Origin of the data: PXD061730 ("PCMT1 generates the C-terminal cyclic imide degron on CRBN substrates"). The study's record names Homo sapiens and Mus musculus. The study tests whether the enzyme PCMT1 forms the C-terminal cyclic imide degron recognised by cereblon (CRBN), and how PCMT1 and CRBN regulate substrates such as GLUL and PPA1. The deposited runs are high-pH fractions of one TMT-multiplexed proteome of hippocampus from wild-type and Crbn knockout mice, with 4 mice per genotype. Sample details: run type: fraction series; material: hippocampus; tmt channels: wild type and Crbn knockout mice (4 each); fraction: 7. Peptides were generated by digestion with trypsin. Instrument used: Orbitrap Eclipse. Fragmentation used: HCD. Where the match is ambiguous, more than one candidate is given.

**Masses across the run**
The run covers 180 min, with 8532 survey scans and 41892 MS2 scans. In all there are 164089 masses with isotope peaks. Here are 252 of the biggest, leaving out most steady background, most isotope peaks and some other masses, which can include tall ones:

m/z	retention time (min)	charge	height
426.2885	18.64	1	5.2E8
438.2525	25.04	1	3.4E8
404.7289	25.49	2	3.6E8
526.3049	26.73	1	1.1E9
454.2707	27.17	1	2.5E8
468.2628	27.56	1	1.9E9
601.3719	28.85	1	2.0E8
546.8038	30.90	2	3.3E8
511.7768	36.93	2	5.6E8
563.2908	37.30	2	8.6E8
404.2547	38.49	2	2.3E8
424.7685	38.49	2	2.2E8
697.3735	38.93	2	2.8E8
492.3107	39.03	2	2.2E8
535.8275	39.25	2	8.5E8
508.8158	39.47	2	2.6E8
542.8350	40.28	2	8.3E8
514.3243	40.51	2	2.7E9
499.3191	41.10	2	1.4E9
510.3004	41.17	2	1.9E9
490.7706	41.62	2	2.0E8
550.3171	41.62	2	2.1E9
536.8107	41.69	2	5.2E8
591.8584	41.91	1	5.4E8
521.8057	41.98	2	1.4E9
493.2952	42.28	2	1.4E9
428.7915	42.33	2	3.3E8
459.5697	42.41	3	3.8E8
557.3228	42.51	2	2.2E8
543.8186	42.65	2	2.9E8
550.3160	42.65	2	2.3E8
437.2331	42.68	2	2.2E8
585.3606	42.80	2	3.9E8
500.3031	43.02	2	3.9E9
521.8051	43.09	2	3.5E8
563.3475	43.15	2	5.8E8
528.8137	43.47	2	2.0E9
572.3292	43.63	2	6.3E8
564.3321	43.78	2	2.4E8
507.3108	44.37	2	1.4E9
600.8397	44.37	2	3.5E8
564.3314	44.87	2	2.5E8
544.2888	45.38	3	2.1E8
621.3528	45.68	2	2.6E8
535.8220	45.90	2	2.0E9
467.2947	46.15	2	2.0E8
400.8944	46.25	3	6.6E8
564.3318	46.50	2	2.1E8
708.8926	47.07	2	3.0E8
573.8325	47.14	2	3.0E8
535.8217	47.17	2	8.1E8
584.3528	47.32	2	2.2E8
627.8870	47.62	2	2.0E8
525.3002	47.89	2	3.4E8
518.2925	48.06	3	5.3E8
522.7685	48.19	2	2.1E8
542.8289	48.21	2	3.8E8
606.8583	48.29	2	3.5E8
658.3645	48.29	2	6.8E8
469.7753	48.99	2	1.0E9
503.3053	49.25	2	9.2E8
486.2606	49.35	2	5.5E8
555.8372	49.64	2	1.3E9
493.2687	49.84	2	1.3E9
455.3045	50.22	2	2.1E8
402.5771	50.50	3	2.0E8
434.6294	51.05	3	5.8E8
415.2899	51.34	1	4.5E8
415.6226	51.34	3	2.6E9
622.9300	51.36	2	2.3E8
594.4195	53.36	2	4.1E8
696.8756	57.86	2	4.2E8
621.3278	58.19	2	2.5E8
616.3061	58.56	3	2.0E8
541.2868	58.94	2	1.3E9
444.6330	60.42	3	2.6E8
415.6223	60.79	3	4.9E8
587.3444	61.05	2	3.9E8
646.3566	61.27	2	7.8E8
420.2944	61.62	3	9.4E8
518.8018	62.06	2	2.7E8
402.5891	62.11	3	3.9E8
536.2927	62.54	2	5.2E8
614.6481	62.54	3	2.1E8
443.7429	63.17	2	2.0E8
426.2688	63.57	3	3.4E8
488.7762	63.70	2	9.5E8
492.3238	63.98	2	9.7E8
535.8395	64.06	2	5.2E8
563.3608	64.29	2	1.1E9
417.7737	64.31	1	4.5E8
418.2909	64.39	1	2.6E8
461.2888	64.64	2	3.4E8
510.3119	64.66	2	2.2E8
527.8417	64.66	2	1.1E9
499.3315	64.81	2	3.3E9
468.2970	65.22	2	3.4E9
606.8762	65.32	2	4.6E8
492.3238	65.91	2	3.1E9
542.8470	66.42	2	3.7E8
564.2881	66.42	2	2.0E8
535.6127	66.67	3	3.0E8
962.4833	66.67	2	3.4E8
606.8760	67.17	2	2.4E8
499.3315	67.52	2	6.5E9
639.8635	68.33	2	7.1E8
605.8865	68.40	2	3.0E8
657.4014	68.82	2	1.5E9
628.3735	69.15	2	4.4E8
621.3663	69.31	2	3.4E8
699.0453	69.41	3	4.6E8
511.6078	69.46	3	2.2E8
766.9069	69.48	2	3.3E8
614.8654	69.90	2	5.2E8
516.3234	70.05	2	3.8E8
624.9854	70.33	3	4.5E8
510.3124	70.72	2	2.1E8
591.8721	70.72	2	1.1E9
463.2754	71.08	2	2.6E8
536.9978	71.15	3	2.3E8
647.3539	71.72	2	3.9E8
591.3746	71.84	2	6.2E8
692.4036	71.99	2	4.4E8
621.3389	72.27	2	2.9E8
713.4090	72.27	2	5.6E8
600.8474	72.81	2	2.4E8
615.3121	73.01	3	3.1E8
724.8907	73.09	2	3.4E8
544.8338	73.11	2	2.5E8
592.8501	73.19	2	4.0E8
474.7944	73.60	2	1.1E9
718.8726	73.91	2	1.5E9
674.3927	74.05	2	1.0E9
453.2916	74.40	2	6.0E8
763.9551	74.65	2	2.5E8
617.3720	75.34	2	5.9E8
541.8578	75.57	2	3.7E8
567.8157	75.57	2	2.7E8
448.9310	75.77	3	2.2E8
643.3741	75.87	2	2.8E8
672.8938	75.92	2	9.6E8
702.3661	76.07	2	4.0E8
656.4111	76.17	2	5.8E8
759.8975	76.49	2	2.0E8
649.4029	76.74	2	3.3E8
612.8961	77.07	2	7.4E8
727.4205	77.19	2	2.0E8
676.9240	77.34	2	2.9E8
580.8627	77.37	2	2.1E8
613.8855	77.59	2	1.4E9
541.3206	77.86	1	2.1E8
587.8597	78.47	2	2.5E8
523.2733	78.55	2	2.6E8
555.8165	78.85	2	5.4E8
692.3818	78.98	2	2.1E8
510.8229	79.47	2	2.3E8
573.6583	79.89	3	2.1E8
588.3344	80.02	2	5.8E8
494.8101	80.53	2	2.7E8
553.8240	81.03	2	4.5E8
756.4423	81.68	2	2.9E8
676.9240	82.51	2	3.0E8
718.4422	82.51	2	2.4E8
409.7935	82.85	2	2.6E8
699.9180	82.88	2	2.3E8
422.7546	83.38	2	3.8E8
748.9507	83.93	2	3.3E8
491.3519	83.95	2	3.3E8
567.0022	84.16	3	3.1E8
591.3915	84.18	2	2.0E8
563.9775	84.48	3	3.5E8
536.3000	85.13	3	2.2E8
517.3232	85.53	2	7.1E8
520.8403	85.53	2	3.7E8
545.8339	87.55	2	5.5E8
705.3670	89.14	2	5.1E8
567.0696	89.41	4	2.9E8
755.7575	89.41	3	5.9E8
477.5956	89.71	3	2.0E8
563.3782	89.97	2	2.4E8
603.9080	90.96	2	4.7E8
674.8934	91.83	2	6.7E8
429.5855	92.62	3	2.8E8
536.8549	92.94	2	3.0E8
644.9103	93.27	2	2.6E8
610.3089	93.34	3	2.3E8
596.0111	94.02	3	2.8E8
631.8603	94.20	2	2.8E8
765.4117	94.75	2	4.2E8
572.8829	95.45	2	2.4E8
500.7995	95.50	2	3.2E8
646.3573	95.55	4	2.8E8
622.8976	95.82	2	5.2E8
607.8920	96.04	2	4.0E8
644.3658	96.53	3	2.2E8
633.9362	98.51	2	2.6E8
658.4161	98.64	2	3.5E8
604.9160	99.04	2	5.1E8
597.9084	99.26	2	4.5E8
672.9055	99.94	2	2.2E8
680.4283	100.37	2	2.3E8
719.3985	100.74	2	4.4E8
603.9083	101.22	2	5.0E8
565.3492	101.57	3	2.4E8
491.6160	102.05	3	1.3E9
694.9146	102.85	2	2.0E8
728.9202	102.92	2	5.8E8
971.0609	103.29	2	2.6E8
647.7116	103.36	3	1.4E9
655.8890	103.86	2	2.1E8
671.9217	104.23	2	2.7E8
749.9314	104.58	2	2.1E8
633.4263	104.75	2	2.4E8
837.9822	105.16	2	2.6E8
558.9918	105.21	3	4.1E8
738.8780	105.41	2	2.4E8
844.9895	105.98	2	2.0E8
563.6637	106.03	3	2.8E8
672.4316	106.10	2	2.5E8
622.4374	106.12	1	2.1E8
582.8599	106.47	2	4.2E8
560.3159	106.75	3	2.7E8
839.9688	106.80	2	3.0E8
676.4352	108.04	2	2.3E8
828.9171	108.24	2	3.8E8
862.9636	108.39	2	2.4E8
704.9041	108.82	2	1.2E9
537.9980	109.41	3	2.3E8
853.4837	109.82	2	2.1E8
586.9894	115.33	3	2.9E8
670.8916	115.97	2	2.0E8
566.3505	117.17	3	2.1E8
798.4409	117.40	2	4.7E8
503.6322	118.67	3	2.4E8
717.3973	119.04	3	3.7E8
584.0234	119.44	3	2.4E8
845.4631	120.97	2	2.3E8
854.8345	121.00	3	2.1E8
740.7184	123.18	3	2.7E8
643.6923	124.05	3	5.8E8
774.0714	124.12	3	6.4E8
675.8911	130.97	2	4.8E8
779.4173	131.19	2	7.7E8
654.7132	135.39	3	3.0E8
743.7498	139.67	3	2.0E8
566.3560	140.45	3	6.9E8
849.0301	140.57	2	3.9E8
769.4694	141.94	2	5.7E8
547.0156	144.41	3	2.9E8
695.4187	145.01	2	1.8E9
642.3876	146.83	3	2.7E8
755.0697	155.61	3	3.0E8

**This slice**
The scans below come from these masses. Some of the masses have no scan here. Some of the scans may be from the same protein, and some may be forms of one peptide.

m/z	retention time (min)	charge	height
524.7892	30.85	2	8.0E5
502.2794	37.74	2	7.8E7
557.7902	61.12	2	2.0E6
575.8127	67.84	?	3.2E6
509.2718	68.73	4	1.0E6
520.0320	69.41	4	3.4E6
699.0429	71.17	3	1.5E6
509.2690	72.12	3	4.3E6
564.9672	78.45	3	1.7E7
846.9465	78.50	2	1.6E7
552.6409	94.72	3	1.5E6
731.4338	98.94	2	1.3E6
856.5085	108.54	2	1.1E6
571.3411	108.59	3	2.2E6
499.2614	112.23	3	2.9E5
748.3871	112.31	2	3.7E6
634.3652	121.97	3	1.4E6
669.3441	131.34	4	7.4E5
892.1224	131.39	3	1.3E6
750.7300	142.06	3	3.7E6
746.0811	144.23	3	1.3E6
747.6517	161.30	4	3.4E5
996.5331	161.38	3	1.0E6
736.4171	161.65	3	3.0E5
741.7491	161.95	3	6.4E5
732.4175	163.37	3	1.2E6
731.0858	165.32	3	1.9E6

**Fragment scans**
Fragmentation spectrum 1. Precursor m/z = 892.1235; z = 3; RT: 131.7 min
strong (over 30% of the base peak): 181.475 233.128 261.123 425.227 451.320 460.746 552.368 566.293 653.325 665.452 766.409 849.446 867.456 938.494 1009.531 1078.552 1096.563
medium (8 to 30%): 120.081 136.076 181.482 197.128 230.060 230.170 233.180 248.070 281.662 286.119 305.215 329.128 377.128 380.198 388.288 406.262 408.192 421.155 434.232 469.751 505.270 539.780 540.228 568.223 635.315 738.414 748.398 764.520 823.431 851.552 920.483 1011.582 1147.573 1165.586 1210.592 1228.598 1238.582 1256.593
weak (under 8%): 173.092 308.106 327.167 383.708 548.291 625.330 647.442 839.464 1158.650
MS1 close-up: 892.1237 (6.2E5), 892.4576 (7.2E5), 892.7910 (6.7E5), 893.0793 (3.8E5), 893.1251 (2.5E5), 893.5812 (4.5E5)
Potential peptides:
* (tmtpro)-TC(cam)SLTAASC(cam)PYFC(cam)SVLTK(tmtpro) - 0.99
From: Ribonuclease inhibitor (Rnh1, Q91VI7)
Fragment assignments: 120.081 is Imm-F, 136.076 is Imm-Y, 173.092 is int(TA), 230.060 is int(C(cam)S-H2O), 233.128 is int(PY-CO), 248.070 is int(C(cam)S), 261.123 is int(PY), 305.215 is tag ion, 308.106 is int(FC(cam)), 406.262 is b1, 408.192 is int(PYF), 421.155 is int(C(cam)PY), 451.320 is y1, 552.368 is y2, 566.293 is b2, 568.223 is int(C(cam)PYF), 625.330 is a3, 635.315 is b3-H2O, 647.442 is y3-H2O, 653.325 is b3, 665.452 is y3, 738.414 is a4, 748.398 is b4-H2O, 764.520 is y4, 766.409 is b4, 839.464 is a5, 849.446 is b5-H2O, 851.552 is y5, 867.456 is b5, 920.483 is b6-H2O, 938.494 is b6, 1009.531 is b7, 1011.582 is y6, 1078.552 is b8-H2O, 1096.563 is b8, 1158.650 is y7, 1228.598 is a9, 1238.582 is b9-H2O, 1256.593 is b9

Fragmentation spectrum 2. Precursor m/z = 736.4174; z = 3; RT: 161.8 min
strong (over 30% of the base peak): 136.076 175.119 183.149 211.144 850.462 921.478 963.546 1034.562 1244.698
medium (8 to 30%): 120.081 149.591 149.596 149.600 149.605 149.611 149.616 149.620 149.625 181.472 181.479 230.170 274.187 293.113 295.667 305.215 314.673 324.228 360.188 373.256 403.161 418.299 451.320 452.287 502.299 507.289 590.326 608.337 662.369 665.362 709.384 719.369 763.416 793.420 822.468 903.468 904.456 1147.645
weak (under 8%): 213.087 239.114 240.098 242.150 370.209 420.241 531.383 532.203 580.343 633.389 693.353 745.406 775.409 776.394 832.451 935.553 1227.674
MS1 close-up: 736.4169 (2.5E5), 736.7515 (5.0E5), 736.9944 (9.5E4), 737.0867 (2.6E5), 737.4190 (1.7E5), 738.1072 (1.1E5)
Potential peptides:
* (tmtpro)-W(ox)TELLPLIQQYEVVR - 0.90
From: Ribonuclease inhibitor (Rnh1, Q91VI7)
Fragment assignments: 136.076 is Imm-Y, 175.119 is y1, 183.149 is int(LP-CO), 211.144 is int(LP), 242.150 is int(IQ), 274.187 is y2, 293.113 is int(YE), 305.215 is tag ion, 324.228 is int(LLP), 370.209 is int(IQQ), 373.256 is y3, 452.287 is int(PLIQ), 502.299 is y4, 507.289 is b1, 580.343 is a2, 590.326 is b2-H2O, 608.337 is b2, 665.362 is y5, 709.384 is a3, 719.369 is b3-H2O, 775.409 is y6-H2O, 776.394 is y6-NH3, 793.420 is y6, 822.468 is a4, 832.451 is b4-H2O, 850.462 is b4, 903.468 is y7-H2O, 904.456 is y7-NH3, 921.478 is y7, 935.553 is a5, 963.546 is b5, 1034.562 is y8, 1147.645 is y9, 1227.674 is y10-NH3, 1244.698 is y10

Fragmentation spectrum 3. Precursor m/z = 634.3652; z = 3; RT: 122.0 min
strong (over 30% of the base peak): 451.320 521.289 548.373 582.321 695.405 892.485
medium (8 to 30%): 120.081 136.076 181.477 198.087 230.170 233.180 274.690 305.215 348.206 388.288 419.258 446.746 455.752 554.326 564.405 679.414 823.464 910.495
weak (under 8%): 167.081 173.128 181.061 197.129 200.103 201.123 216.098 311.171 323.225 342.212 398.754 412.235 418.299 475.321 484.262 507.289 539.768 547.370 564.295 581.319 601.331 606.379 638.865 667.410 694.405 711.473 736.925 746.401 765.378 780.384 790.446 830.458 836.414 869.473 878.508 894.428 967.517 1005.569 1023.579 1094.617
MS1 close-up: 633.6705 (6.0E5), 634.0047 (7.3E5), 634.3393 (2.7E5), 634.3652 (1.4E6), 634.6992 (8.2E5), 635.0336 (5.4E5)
Potential peptides:
* (tmtpro)-NYIQSLAQMPK(tmtpro) - 0.99
From: Mitogen-activated protein kinase 14 (Mapk14, P47811)
Fragment assignments: 136.076 is Imm-Y, 173.128 is int(SL-CO), 198.087 is int(QS-H2O), 200.103 is int(AQ), 201.123 is int(SL), 216.098 is int(QS), 274.690 is y2²⁺, 305.215 is tag ion, 419.258 is b1, 451.320 is y1, 548.373 is y2, 554.326 is a2, 582.321 is b2, 667.410 is a3, 679.414 is y3, 695.405 is b3, 790.446 is y4-NH3, 823.464 is b4, 878.508 is y5, 892.485 is b5-H2O, 910.495 is b5, 1005.569 is b6-H2O, 1023.579 is b6, 1094.617 is b7

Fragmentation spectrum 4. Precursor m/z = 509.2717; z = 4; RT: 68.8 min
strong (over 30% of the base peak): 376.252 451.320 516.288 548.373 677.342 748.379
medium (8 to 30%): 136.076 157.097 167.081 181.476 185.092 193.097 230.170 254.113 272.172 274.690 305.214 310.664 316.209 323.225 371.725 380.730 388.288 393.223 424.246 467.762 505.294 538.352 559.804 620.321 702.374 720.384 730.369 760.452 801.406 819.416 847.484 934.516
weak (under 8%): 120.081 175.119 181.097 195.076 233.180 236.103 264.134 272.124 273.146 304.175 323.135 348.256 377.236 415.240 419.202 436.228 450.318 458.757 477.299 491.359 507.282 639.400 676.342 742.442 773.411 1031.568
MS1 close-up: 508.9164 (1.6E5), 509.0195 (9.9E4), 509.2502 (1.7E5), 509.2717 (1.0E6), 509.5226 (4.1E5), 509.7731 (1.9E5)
Potential peptides:
* (tmtpro)-AEDGAAPSPSSET(-h2o)PK(tmtpro) - 0.85
From: Myristoylated alanine-rich C-kinase substrate (Marcks, P26645)
Fragment assignments: 157.097 is int(PS-CO), 167.081 is int(PS-H2O), 181.097 is int(T(-h2o)P), 185.092 is int(PS), 254.113 is int(SPS-H2O), 272.124 is int(SPS), 274.690 is y2²⁺, 305.214 is tag ion, 316.209 is y3²⁺, 348.256 is a1, 371.725 is y4-H2O²⁺, 376.252 is b1, 380.730 is y4²⁺, 415.240 is y5-H2O²⁺, 424.246 is y5²⁺, 451.320 is y1, 458.757 is y6-H2O²⁺, 467.762 is y6²⁺, 477.299 is a2, 505.294 is b2, 507.282 is y7-H2O²⁺, 516.288 is y7²⁺, 548.373 is y2, 559.804 is y8²⁺, 620.321 is b3, 677.342 is b4, 720.384 is a5, 730.369 is b5-H2O, 742.442 is y4-H2O, 748.379 is b5, 760.452 is y4, 801.406 is b6-H2O, 819.416 is b6, 847.484 is y5, 934.516 is y6, 1031.568 is y7

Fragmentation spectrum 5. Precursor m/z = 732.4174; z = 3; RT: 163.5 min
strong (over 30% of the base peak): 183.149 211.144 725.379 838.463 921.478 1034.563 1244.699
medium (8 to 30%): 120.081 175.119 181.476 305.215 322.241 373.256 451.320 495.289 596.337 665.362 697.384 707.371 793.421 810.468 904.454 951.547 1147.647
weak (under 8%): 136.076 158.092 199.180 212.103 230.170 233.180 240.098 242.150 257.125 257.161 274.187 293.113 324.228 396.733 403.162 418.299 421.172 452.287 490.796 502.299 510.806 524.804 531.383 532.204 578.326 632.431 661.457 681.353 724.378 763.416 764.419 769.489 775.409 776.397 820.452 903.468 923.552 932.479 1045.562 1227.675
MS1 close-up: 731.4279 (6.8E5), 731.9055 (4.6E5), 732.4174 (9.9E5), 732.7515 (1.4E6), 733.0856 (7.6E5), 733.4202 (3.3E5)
Against scan 2, the neutral mass is about 12.00 Da lighter. Recurring here: that scan's y3, y4, y5, y6, y7, y8, y9 and y10. Shifted by that mass: scan 2's b1 to 495.289, b2 to 596.337, b4 to 838.463, b5 to 951.547.
Potential peptides:
* (tmtpro)-W(kyn)TELLPLIQQYEVVR - 0.90
From: Ribonuclease inhibitor (Rnh1, Q91VI7)
Fragment assignments: 136.076 is Imm-Y, 158.092 is y1-NH3, 175.119 is y1, 183.149 is int(LP-CO), 211.144 is int(LP), 242.150 is int(IQ), 257.125 is int(QQ), 257.161 is y2-NH3, 274.187 is y2, 293.113 is int(YE), 305.215 is tag ion, 324.228 is int(LLP), 373.256 is y3, 403.162 is int(QYE-H2O), 421.172 is int(QYE), 452.287 is int(PLIQ), 495.289 is b1, 502.299 is y4, 578.326 is b2-H2O, 596.337 is b2, 665.362 is y5, 697.384 is a3, 707.371 is b3-H2O, 725.379 is b3, 775.409 is y6-H2O, 776.397 is y6-NH3, 793.421 is y6, 810.468 is a4, 820.452 is b4-H2O, 838.463 is b4, 903.468 is y7-H2O, 904.454 is y7-NH3, 921.478 is y7, 923.552 is a5, 951.547 is b5, 1034.563 is y8, 1147.647 is y9, 1227.675 is y10-NH3, 1244.699 is y10

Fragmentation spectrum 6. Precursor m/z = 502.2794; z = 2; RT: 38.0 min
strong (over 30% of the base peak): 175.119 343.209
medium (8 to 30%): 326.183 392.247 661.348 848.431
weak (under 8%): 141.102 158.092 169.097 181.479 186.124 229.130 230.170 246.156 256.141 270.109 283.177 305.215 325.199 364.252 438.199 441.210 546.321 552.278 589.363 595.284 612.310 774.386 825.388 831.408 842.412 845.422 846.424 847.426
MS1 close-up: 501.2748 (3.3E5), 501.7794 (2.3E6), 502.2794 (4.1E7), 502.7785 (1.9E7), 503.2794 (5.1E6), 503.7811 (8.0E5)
Potential peptides:
* (tmtpro)-SPGDPAR - 0.95
From: Tubulin polymerization-promoting protein (Tppp, Q7TQD2)
Fragment assignments: 141.102 is int(PA-CO), 158.092 is y1-NH3, 169.097 is int(PA), 175.119 is y1, 229.130 is y2-NH3, 246.156 is y2, 270.109 is int(PGD), 305.215 is tag ion, 325.199 is y3-H2O, 326.183 is y3-NH3, 343.209 is y3, 364.252 is a1, 392.247 is b1, 438.199 is int(PGDPA), 441.210 is y4-NH3, 546.321 is b3, 595.284 is y6-NH3, 612.310 is y6, 661.348 is b4

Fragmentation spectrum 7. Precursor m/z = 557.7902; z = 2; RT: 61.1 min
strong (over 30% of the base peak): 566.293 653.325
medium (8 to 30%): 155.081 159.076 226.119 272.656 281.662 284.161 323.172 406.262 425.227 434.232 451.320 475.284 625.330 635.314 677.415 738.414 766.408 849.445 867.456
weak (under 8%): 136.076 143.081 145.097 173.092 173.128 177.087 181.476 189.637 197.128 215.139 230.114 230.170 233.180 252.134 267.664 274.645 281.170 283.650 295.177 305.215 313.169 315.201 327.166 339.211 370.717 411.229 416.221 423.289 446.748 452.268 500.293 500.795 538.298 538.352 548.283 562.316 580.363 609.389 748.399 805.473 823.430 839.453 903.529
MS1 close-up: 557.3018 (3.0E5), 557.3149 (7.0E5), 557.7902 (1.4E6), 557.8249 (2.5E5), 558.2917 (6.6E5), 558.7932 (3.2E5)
Relative to scan 1, this peptide measures about 1559.78 Da lighter. Shared peaks include scan 1's b1, b2, b3, b4 and b5.
Potential peptides:
* (tmtpro)-TC(cam)SLTAAS - 0.99
From: Ribonuclease inhibitor (Rnh1, Q91VI7)
Fragment assignments: 143.081 is int(AA), 145.097 is int(TA-CO), 155.081 is int(TA-H2O), 159.076 is y2-H2O, 173.092 is int(TA), 177.087 is y2, 197.128 is int(LT-H2O), 215.139 is int(LT), 230.114 is y3-H2O, 305.215 is tag ion, 406.262 is b1, 538.298 is a2, 548.283 is b2-H2O, 566.293 is b2, 625.330 is a3, 635.314 is b3-H2O, 653.325 is b3, 738.414 is a4, 748.399 is b4-H2O, 766.408 is b4, 849.445 is b5-H2O, 867.456 is b5

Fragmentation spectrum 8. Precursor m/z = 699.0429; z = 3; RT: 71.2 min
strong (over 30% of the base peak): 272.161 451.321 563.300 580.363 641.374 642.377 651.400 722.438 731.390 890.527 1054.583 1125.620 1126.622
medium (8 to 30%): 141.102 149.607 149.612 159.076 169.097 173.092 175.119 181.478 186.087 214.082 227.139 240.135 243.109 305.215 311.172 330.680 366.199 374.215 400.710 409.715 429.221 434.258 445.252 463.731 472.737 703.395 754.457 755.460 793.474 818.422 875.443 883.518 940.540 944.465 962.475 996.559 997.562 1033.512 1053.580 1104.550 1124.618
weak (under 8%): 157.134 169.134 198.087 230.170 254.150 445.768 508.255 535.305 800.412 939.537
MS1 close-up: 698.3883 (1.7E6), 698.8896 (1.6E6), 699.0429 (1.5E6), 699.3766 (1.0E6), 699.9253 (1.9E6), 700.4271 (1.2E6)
Potential peptides:
* (tmtpro)-EEPASGSAATPAAAEK(tmtpro) - 0.99
From: Myristoylated alanine-rich C-kinase substrate (Marcks, P26645)
Fragment assignments: 240.135 is int(PAA), 305.215 is tag ion, 311.172 is int(PAAA), 434.258 is b1, 445.768 is y6²⁺, 451.321 is y1, 535.305 is a2, 563.300 is b2, 580.363 is y2, 651.400 is y3, 703.395 is a4, 722.438 is y4, 731.390 is b4, 793.474 is y5, 800.412 is b5-H2O, 818.422 is b5, 875.443 is b6, 890.527 is y6, 944.465 is b7-H2O, 962.475 is b7, 1033.512 is b8, 1104.550 is b9

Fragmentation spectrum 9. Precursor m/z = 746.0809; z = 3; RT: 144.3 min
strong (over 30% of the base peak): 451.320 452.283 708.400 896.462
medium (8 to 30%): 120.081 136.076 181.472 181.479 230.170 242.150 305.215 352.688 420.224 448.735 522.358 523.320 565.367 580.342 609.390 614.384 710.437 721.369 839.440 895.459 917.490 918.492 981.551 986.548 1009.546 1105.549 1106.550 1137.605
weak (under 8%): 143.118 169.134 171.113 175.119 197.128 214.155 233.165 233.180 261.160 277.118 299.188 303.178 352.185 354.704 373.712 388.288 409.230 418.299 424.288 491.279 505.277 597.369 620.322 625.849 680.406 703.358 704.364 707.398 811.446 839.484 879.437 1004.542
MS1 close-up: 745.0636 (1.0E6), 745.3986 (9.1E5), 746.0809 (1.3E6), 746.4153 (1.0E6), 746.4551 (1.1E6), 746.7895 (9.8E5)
Potential peptides:
* (tmtpro)-FAGQMGIQLFETSAK(tmtpro) - 0.99
From: Ras-related protein Rab-35 (Rab35, Q6PHN9)
Fragment assignments: 120.081 is Imm-F, 143.118 is int(GI-CO), 171.113 is int(GI), 214.155 is int(IQ-CO), 233.165 is int(LF-CO), 242.150 is int(IQ), 261.160 is int(LF), 277.118 is int(FE), 305.215 is tag ion, 424.288 is a1, 451.320 is y1, 452.283 is b1, 522.358 is y2, 523.320 is b2, 580.342 is b3, 609.390 is y3, 680.406 is a4, 708.400 is b4, 710.437 is y4, 811.446 is a5, 839.440 is b5, 839.484 is y5, 879.437 is b6-NH3, 896.462 is b6, 981.551 is a7, 986.548 is y6, 1009.546 is b7, 1137.605 is b8

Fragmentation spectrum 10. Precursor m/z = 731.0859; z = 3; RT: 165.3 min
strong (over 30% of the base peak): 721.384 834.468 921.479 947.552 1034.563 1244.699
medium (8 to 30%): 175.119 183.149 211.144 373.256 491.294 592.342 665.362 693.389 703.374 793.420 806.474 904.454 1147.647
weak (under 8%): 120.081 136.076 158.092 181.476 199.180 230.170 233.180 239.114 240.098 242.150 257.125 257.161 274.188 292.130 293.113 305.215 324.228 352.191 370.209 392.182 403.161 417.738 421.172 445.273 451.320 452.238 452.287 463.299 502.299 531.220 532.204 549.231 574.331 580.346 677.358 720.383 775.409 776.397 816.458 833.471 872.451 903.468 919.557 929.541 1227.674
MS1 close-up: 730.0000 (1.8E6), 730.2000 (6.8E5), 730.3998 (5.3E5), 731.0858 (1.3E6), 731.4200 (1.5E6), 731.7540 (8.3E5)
Relative to scan 5, this peptide measures about 3.99 Da lighter. Recurring here: scan 5's y3, y4, y5, y6, y7, y8, y9 and y10. Shifted by that mass: that scan's b1 to 491.294, b2 to 592.342, b3 to 721.384, b4 to 834.468, b5 to 947.552.
Potential peptides:
* (tmtpro)-WTELLPLIQQYEVVR - 0.99
From: Ribonuclease inhibitor (Rnh1, Q91VI7)
Fragment assignments: 136.076 is Imm-Y, 158.092 is y1-NH3, 175.119 is y1, 183.149 is int(LP-CO), 211.144 is int(LP), 242.150 is int(IQ), 257.125 is int(QQ), 257.161 is y2-NH3, 274.188 is y2, 292.130 is int(QY), 293.113 is int(YE), 305.215 is tag ion, 324.228 is int(LLP), 370.209 is int(IQQ), 373.256 is y3, 392.182 is int(YEV), 403.161 is int(QYE-H2O), 421.172 is int(QYE), 452.238 is y7-H2O²⁺, 452.287 is int(PLIQ), 463.299 is a1, 491.294 is b1, 502.299 is y4, 549.231 is int(QQYE), 574.331 is y9²⁺, 580.346 is int(PLIQQ), 592.342 is b2, 665.362 is y5, 693.389 is a3, 703.374 is b3-H2O, 721.384 is b3, 775.409 is y6-H2O, 776.397 is y6-NH3, 793.420 is y6, 806.474 is a4, 816.458 is b4-H2O, 834.468 is b4, 903.468 is y7-H2O, 904.454 is y7-NH3, 919.557 is a5, 921.479 is y7, 929.541 is b5-H2O, 947.552 is b5, 1034.563 is y8, 1147.647 is y9, 1227.674 is y10-NH3, 1244.699 is y10

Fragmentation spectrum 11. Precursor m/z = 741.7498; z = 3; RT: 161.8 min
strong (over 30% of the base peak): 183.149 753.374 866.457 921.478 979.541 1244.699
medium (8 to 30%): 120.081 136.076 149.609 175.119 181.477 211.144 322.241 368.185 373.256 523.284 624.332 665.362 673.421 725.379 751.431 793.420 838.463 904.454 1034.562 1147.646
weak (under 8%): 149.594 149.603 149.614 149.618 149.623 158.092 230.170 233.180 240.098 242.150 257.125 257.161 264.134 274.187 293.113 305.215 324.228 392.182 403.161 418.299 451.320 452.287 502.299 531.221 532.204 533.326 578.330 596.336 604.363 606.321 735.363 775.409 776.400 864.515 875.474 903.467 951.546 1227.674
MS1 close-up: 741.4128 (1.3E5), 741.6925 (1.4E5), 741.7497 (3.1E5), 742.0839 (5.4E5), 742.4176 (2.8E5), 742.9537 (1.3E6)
Compared with scan 10, this peptide measures about 31.99 Da heavier. The peaks in common include scan 10's y3, y4, y5, y6, y7, y8, y9 and y10. Shifted by that mass: that scan's b1 to 523.284, b2 to 624.332, b3 to 753.374, b4 to 866.457, b5 to 979.541.
Potential peptides:
* (tmtpro)-W(diox)TELLPLIQQYEVVR - 0.90
From: Ribonuclease inhibitor (Rnh1, Q91VI7)
Fragment assignments: 136.076 is Imm-Y, 158.092 is y1-NH3, 175.119 is y1, 183.149 is int(LP-CO), 211.144 is int(LP), 242.150 is int(IQ), 257.125 is int(QQ), 257.161 is y2-NH3, 274.187 is y2, 293.113 is int(YE), 305.215 is tag ion, 324.228 is int(LLP), 373.256 is y3, 392.182 is int(YEV), 452.287 is int(PLIQ), 502.299 is y4, 523.284 is b1, 596.336 is a2, 606.321 is b2-H2O, 624.332 is b2, 665.362 is y5, 725.379 is a3, 735.363 is b3-H2O, 753.374 is b3, 775.409 is y6-H2O, 776.400 is y6-NH3, 793.420 is y6, 838.463 is a4, 866.457 is b4, 903.467 is y7-H2O, 904.454 is y7-NH3, 921.478 is y7, 951.546 is a5, 979.541 is b5, 1034.562 is y8, 1147.646 is y9, 1227.674 is y10-NH3, 1244.699 is y10

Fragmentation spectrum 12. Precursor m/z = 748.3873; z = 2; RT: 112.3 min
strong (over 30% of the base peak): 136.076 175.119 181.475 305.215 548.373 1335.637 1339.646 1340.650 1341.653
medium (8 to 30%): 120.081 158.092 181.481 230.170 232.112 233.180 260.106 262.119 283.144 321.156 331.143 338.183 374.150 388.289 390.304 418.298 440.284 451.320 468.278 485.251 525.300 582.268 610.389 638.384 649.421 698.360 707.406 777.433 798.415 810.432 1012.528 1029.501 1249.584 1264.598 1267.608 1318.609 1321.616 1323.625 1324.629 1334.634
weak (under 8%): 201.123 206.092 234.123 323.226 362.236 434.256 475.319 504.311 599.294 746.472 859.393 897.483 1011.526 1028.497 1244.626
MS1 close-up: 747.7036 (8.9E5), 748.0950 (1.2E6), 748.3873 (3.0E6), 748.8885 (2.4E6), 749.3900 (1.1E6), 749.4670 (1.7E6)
Potential peptides:
* (tmtpro)-YGIC(cam)VNFYR - 0.99
From: MAP kinase-activating death domain protein (Madd, Q80U28)
Fragment assignments: 120.081 is Imm-F, 136.076 is Imm-Y, 158.092 is y1-NH3, 175.119 is y1, 305.215 is tag ion, 321.156 is y2-NH3, 331.143 is int(GIC(cam)), 338.183 is y2, 374.150 is int(C(cam)VN), 440.284 is a1, 468.278 is b1, 485.251 is y3, 525.300 is b2, 582.268 is y4-NH3, 599.294 is y4, 610.389 is a3, 638.384 is b3, 698.360 is y5, 798.415 is b4, 897.483 is b5, 1011.526 is b6, 1012.528 is b6+i, 1028.497 is y8

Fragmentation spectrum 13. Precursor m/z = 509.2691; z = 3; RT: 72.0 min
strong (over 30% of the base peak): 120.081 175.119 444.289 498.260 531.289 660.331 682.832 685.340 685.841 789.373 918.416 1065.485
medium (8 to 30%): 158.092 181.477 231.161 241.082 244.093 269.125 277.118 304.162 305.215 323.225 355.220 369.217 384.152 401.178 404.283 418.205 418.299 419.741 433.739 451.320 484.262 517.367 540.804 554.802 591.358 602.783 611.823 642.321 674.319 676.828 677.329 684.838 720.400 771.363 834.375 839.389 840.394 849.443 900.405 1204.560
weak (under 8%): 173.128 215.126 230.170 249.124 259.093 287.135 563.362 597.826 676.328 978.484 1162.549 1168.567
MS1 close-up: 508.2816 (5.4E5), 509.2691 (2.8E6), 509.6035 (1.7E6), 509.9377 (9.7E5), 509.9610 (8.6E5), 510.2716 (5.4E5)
Potential peptides:
* (tmtpro)-RFEEELNER - 0.99
From: Adenylate cyclase type 2 (Adcy2, Q80TL1)
Fragment assignments: 120.081 is Imm-F, 158.092 is y1-NH3, 175.119 is y1, 231.161 is b1²⁺, 241.082 is int(EE-H2O), 244.093 is int(NE), 249.124 is int(FE-CO), 259.093 is int(EE), 277.118 is int(FE), 287.135 is y2-NH3, 304.162 is y2, 305.215 is tag ion, 369.217 is b3²⁺, 401.178 is y3-NH3, 418.205 is y3, 433.739 is b4²⁺, 498.260 is b5²⁺, 531.289 is y4, 554.802 is b6²⁺, 591.358 is b2-NH3, 611.823 is b7²⁺, 642.321 is y5-H2O, 660.331 is y5, 720.400 is b3-NH3, 771.363 is y6-H2O, 789.373 is y6, 849.443 is b4-NH3, 900.405 is y7-H2O, 918.416 is y7, 978.484 is b5-NH3, 1065.485 is y8

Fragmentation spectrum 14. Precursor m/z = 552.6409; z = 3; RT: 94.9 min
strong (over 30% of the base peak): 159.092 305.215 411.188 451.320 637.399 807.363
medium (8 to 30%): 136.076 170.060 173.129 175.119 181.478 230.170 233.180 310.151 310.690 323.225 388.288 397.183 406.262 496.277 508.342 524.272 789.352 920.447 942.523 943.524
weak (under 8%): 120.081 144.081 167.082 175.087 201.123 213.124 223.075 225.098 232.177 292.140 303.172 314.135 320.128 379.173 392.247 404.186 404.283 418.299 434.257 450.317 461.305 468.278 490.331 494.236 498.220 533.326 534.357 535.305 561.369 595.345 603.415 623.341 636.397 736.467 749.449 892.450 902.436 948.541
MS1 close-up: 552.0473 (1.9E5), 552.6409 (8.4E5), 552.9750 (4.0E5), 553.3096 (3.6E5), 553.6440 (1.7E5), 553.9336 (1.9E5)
Potential peptides: unknown

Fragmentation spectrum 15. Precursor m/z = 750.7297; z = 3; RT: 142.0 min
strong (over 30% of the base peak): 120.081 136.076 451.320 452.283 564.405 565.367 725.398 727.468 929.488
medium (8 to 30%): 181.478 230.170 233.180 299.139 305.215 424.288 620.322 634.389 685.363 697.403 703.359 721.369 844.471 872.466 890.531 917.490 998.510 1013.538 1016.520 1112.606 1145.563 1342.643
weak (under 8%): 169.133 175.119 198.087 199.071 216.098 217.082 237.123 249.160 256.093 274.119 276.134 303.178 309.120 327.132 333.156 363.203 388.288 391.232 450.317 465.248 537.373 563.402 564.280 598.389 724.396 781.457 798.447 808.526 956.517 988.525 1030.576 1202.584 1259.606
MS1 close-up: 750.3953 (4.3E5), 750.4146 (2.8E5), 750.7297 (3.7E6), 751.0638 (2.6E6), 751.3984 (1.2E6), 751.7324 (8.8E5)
Potential peptides:
* (tmtpro)-FLC(cam)FGSEGGTYYIK(tmtpro) - 0.99
From: RNA-binding protein Ro60 (RO60, O08848)
Fragment assignments: 120.081 is Imm-F, 136.076 is Imm-Y, 198.087 is int(GGT-H2O), 199.071 is int(SE-H2O), 216.098 is int(GGT), 217.082 is int(SE), 299.139 is int(YY-CO), 305.215 is tag ion, 327.132 is int(YY), 424.288 is a1, 451.320 is y1, 452.283 is b1, 537.373 is a2, 564.405 is y2, 565.367 is b2, 697.403 is a3, 725.398 is b3, 727.468 is y3, 844.471 is a4, 872.466 is b4, 890.531 is y4, 929.488 is b5, 988.525 is a6, 998.510 is b6-H2O, 1016.520 is b6, 1145.563 is b7, 1202.584 is b8, 1259.606 is b9, 1342.643 is b10-H2O

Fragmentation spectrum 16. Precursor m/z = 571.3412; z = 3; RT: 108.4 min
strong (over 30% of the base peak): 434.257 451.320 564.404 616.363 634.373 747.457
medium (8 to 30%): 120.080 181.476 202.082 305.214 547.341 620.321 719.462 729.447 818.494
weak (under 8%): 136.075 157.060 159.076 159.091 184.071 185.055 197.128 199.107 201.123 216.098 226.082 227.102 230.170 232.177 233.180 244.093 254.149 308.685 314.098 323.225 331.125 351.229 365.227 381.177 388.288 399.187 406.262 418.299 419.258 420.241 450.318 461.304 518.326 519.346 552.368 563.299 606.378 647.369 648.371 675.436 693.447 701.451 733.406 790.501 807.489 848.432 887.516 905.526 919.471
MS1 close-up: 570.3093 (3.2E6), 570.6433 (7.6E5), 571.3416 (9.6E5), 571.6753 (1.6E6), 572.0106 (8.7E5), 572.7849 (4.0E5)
Potential peptides:
* (tmtpro)-ELSLASNELK(tmtpro) - 0.99
From: Ribonuclease inhibitor (Rnh1, Q91VI7)
Fragment assignments: 159.076 is int(AS), 184.071 is int(SN-H2O), 201.123 is int(LS), 202.082 is int(SN), 216.098 is int(NE-CO), 226.082 is int(NE-H2O), 244.093 is int(NE), 305.214 is tag ion, 331.125 is int(SNE), 406.262 is a1, 434.257 is b1, 451.320 is y1, 519.346 is a2, 547.341 is b2, 564.404 is y2, 606.378 is a3, 616.363 is b3-H2O, 634.373 is b3, 675.436 is y3-H2O, 693.447 is y3, 719.462 is a4, 729.447 is b4-H2O, 747.457 is b4, 790.501 is a5, 807.489 is y4, 818.494 is b5, 887.516 is b6-H2O, 905.526 is b6

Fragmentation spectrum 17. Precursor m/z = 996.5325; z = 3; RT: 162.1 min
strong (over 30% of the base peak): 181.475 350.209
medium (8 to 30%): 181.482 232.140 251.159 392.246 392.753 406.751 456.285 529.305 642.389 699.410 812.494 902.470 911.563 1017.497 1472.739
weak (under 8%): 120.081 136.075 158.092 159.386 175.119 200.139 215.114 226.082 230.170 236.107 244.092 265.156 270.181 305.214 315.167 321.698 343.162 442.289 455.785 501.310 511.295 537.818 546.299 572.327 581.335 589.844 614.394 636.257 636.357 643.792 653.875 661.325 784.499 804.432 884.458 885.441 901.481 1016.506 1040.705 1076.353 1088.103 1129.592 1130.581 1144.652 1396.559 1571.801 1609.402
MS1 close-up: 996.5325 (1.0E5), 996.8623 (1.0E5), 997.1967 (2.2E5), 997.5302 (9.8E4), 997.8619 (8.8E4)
Potential peptides:
* (tmtpro)-SHIGLVYSQQVNEVLDQLNSLNGR - 0.99
From: MAP kinase-activating death domain protein (Madd, Q80U28)
Fragment assignments: 136.075 is Imm-Y, 158.092 is y1-NH3, 175.119 is y1, 215.114 is y2-NH3, 226.082 is int(NE-H2O), 232.140 is y2, 244.092 is int(NE), 265.156 is b2²⁺, 270.181 is int(GLV), 305.214 is tag ion, 315.167 is int(LNS), 321.698 is b3²⁺, 343.162 is int(VNE), 350.209 is b4²⁺, 392.246 is b1, 406.751 is b5²⁺, 456.285 is b6²⁺, 501.310 is a2, 511.295 is b2-H2O, 529.305 is b2, 537.818 is b7²⁺, 546.299 is y5, 572.327 is b8-H2O²⁺, 581.335 is b8²⁺, 614.394 is a3, 636.357 is b9-H2O²⁺, 642.389 is b3, 699.410 is b4, 784.499 is a5, 812.494 is b5, 884.458 is y8-NH3, 901.481 is y8, 911.563 is b6, 1016.506 is y9, 1129.592 is y10

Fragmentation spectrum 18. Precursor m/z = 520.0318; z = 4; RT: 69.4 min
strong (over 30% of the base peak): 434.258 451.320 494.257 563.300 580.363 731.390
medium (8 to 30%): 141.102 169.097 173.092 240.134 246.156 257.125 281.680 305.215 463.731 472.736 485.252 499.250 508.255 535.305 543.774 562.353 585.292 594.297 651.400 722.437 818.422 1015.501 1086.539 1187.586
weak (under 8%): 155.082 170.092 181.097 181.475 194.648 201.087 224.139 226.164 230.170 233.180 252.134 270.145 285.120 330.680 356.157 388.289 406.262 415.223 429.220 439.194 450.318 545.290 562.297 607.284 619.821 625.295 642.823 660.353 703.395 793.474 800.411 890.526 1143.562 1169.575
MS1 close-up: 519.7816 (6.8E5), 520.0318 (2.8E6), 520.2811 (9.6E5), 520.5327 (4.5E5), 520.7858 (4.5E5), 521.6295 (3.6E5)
Compared with scan 8, the neutral mass is about 18.01 Da lighter. Recurring here: scan 8's b4, b5, y1, y2, y3, y4, y5 and y6. Shifted by that mass: scan 8's b8 to 1015.501, b9 to 1086.539.
Potential peptides:
* (tmtpro)-EEPASGS(-h2o)AATPAAAEK(tmtpro) - 0.70
* (tmtpro)-EEPAS(-h2o)GSAATPAAAEK(tmtpro) - 0.15
The doubt is over which residue is modified.
From: Myristoylated alanine-rich C-kinase substrate (Marcks, P26645), if the peptide is right
Fragment assignments under the best match: 141.102 is int(PA-CO), 155.082 is int(AT-H2O), 169.097 is int(PA), 173.092 is int(AT), 201.087 is int(AE), 226.164 is y1²⁺, 240.134 is int(PAA), 252.134 is int(ATP-H2O), 270.145 is int(ATP), 281.680 is y2-H2O²⁺, 285.120 is int(ASGS(-h2o)), 305.215 is tag ion, 406.262 is a1, 434.258 is b1, 451.320 is y1, 535.305 is a2, 545.290 is b2-H2O, 562.353 is y2-H2O, 563.300 is b2, 580.363 is y2, 651.400 is y3, 660.353 is b3, 703.395 is a4, 722.437 is y4, 731.390 is b4, 793.474 is y5, 800.411 is b5-H2O, 818.422 is b5, 890.526 is y6, 1015.501 is b8, 1086.539 is b9, 1169.575 is b10-H2O, 1187.586 is b10

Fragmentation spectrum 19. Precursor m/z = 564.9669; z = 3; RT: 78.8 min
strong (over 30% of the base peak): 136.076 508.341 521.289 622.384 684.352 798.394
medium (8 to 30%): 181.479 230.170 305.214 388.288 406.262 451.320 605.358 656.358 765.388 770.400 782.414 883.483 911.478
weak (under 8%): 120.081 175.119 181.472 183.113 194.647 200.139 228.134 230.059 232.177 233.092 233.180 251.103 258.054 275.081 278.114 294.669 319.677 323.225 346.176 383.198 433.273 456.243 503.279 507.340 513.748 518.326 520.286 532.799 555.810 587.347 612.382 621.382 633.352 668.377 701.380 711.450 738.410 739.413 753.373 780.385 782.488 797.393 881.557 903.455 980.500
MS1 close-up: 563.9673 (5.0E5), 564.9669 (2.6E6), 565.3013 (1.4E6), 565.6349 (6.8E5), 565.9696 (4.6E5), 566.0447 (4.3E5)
Potential peptides:
* (tmtpro)-TDYNLC(cam)NGK(tmtpro) - 0.99
From: Calcium-dependent secretion activator 1 (Cadps, Q80TJ1)
Fragment assignments: 136.076 is Imm-Y, 200.139 is int(NL-CO), 228.134 is int(NL), 275.081 is int(C(cam)N), 278.114 is int(YN), 305.214 is tag ion, 383.198 is y4-NH3²⁺, 406.262 is b1, 451.320 is y1, 503.279 is b2-H2O, 508.341 is y2, 521.289 is b2, 605.358 is y3-NH3, 622.384 is y3, 656.358 is a3, 684.352 is b3, 765.388 is y4-NH3, 770.400 is a4, 780.385 is b4-H2O, 782.414 is y4, 798.394 is b4, 883.483 is a5, 911.478 is b5

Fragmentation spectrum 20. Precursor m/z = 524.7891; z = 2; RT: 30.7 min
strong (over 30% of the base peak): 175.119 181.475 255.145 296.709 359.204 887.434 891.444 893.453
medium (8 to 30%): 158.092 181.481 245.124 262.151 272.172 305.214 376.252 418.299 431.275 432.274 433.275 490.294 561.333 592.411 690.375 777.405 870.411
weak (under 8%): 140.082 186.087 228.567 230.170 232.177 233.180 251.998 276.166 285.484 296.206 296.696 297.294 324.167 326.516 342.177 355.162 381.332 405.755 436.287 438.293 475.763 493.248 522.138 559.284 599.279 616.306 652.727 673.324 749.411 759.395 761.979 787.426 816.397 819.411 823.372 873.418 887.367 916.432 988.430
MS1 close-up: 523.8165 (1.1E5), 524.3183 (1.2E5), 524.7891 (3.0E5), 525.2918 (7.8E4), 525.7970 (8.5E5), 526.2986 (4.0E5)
Potential peptides:
* (tmtpro)-ANAESPR - 0.90
From: Repulsive guidance molecule A (Rgma, Q6PCX7)
Fragment assignments: 158.092 is y1-NH3, 175.119 is y1, 255.145 is y2-NH3, 272.172 is y2, 305.214 is tag ion, 342.177 is y3-NH3, 359.204 is y3, 376.252 is b1, 490.294 is b2, 559.284 is y5, 561.333 is b3, 673.324 is y6, 690.375 is b4, 749.411 is a5, 759.395 is b5-H2O, 777.405 is b5

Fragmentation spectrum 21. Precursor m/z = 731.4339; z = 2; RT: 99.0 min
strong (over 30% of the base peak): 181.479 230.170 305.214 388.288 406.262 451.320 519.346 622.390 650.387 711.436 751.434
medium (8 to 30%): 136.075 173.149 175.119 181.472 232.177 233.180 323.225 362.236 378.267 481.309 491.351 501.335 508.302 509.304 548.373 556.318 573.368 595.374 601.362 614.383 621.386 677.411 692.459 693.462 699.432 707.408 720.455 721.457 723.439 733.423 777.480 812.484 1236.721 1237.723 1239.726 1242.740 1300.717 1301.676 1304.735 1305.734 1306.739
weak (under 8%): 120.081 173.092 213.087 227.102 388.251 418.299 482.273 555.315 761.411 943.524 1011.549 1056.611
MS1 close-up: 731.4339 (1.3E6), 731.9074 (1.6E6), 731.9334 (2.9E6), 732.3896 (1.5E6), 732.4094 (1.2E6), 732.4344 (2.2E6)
Potential peptides:
* (tmtpro)-TLMTPYK(tmtpro) - 0.99
From: NMDA receptor synaptonuclear signaling and neuronal migration factor (Nsmf, Q99NF2)
Fragment assignments: 136.075 is Imm-Y, 305.214 is tag ion, 378.267 is a1, 406.262 is b1, 451.320 is y1, 491.351 is a2, 501.335 is b2-H2O, 519.346 is b2, 614.383 is y2, 622.390 is a3, 650.387 is b3, 711.436 is y3, 723.439 is a4, 733.423 is b4-H2O, 751.434 is b4, 812.484 is y4, 943.524 is y5, 1011.549 is b6, 1056.611 is y6

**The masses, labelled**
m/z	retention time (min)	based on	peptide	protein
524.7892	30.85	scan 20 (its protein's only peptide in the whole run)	(tmtpro)-ANAESPR	Rgma (rests on one peptide)
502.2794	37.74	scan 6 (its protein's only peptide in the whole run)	(tmtpro)-SPGDPAR	Tppp (rests on one peptide)
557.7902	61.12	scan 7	(tmtpro)-TC(cam)SLTAAS	Rnh1
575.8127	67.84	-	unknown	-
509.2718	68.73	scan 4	(tmtpro)-AEDGAAPSPSSET(-h2o)PK(tmtpro)	Marcks
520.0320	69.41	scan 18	(tmtpro)-EEPASGS(-h2o)AATPAAAEK(tmtpro) (uncertain)	Marcks, if the peptide is right
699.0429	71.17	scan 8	(tmtpro)-EEPASGSAATPAAAEK(tmtpro)	Marcks
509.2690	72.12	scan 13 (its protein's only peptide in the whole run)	(tmtpro)-RFEEELNER	Adcy2 (rests on one peptide)
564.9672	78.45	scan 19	(tmtpro)-TDYNLC(cam)NGK(tmtpro)	Cadps
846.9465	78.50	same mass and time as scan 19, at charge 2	(tmtpro)-TDYNLC(cam)NGK(tmtpro)	Cadps
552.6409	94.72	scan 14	unknown	-
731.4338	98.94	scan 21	(tmtpro)-TLMTPYK(tmtpro)	Nsmf
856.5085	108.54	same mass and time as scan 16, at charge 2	(tmtpro)-ELSLASNELK(tmtpro)	Rnh1
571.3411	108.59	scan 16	(tmtpro)-ELSLASNELK(tmtpro)	Rnh1
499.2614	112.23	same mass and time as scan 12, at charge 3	(tmtpro)-YGIC(cam)VNFYR	Madd
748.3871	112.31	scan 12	(tmtpro)-YGIC(cam)VNFYR	Madd
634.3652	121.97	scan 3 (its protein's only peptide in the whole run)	(tmtpro)-NYIQSLAQMPK(tmtpro)	Mapk14 (rests on one peptide)
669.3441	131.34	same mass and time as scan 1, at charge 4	(tmtpro)-TC(cam)SLTAASC(cam)PYFC(cam)SVLTK(tmtpro)	Rnh1
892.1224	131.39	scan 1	(tmtpro)-TC(cam)SLTAASC(cam)PYFC(cam)SVLTK(tmtpro)	Rnh1
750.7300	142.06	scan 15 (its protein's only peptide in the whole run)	(tmtpro)-FLC(cam)FGSEGGTYYIK(tmtpro)	RO60 (rests on one peptide)
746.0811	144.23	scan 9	(tmtpro)-FAGQMGIQLFETSAK(tmtpro)	Rab35
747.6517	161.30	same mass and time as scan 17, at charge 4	(tmtpro)-SHIGLVYSQQVNEVLDQLNSLNGR	Madd
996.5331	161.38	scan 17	(tmtpro)-SHIGLVYSQQVNEVLDQLNSLNGR	Madd
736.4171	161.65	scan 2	(tmtpro)-W(ox)TELLPLIQQYEVVR	Rnh1
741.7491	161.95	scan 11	(tmtpro)-W(diox)TELLPLIQQYEVVR	Rnh1
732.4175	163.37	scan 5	(tmtpro)-W(kyn)TELLPLIQQYEVVR	Rnh1
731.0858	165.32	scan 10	(tmtpro)-WTELLPLIQQYEVVR	Rnh1

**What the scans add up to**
- Scans 1, 2, 5, 7, 10, 11 and 16: 4 peptides of Ribonuclease inhibitor (Rnh1, Q91VI7). These scans cover residues 15-29, 283-292 and 317-334 of its 456 residues.
- Scans 4 and 8: 2 peptides of Myristoylated alanine-rich C-kinase substrate (Marcks, P26645). These scans cover residues 70-85 and 131-145 of its 309 residues. Scan 18 may belong here too.
- Scans 12 and 17: 2 peptides of MAP kinase-activating death domain protein (Madd, Q80U28). These scans cover residues 90-98 and 1399-1422 of its 1577 residues.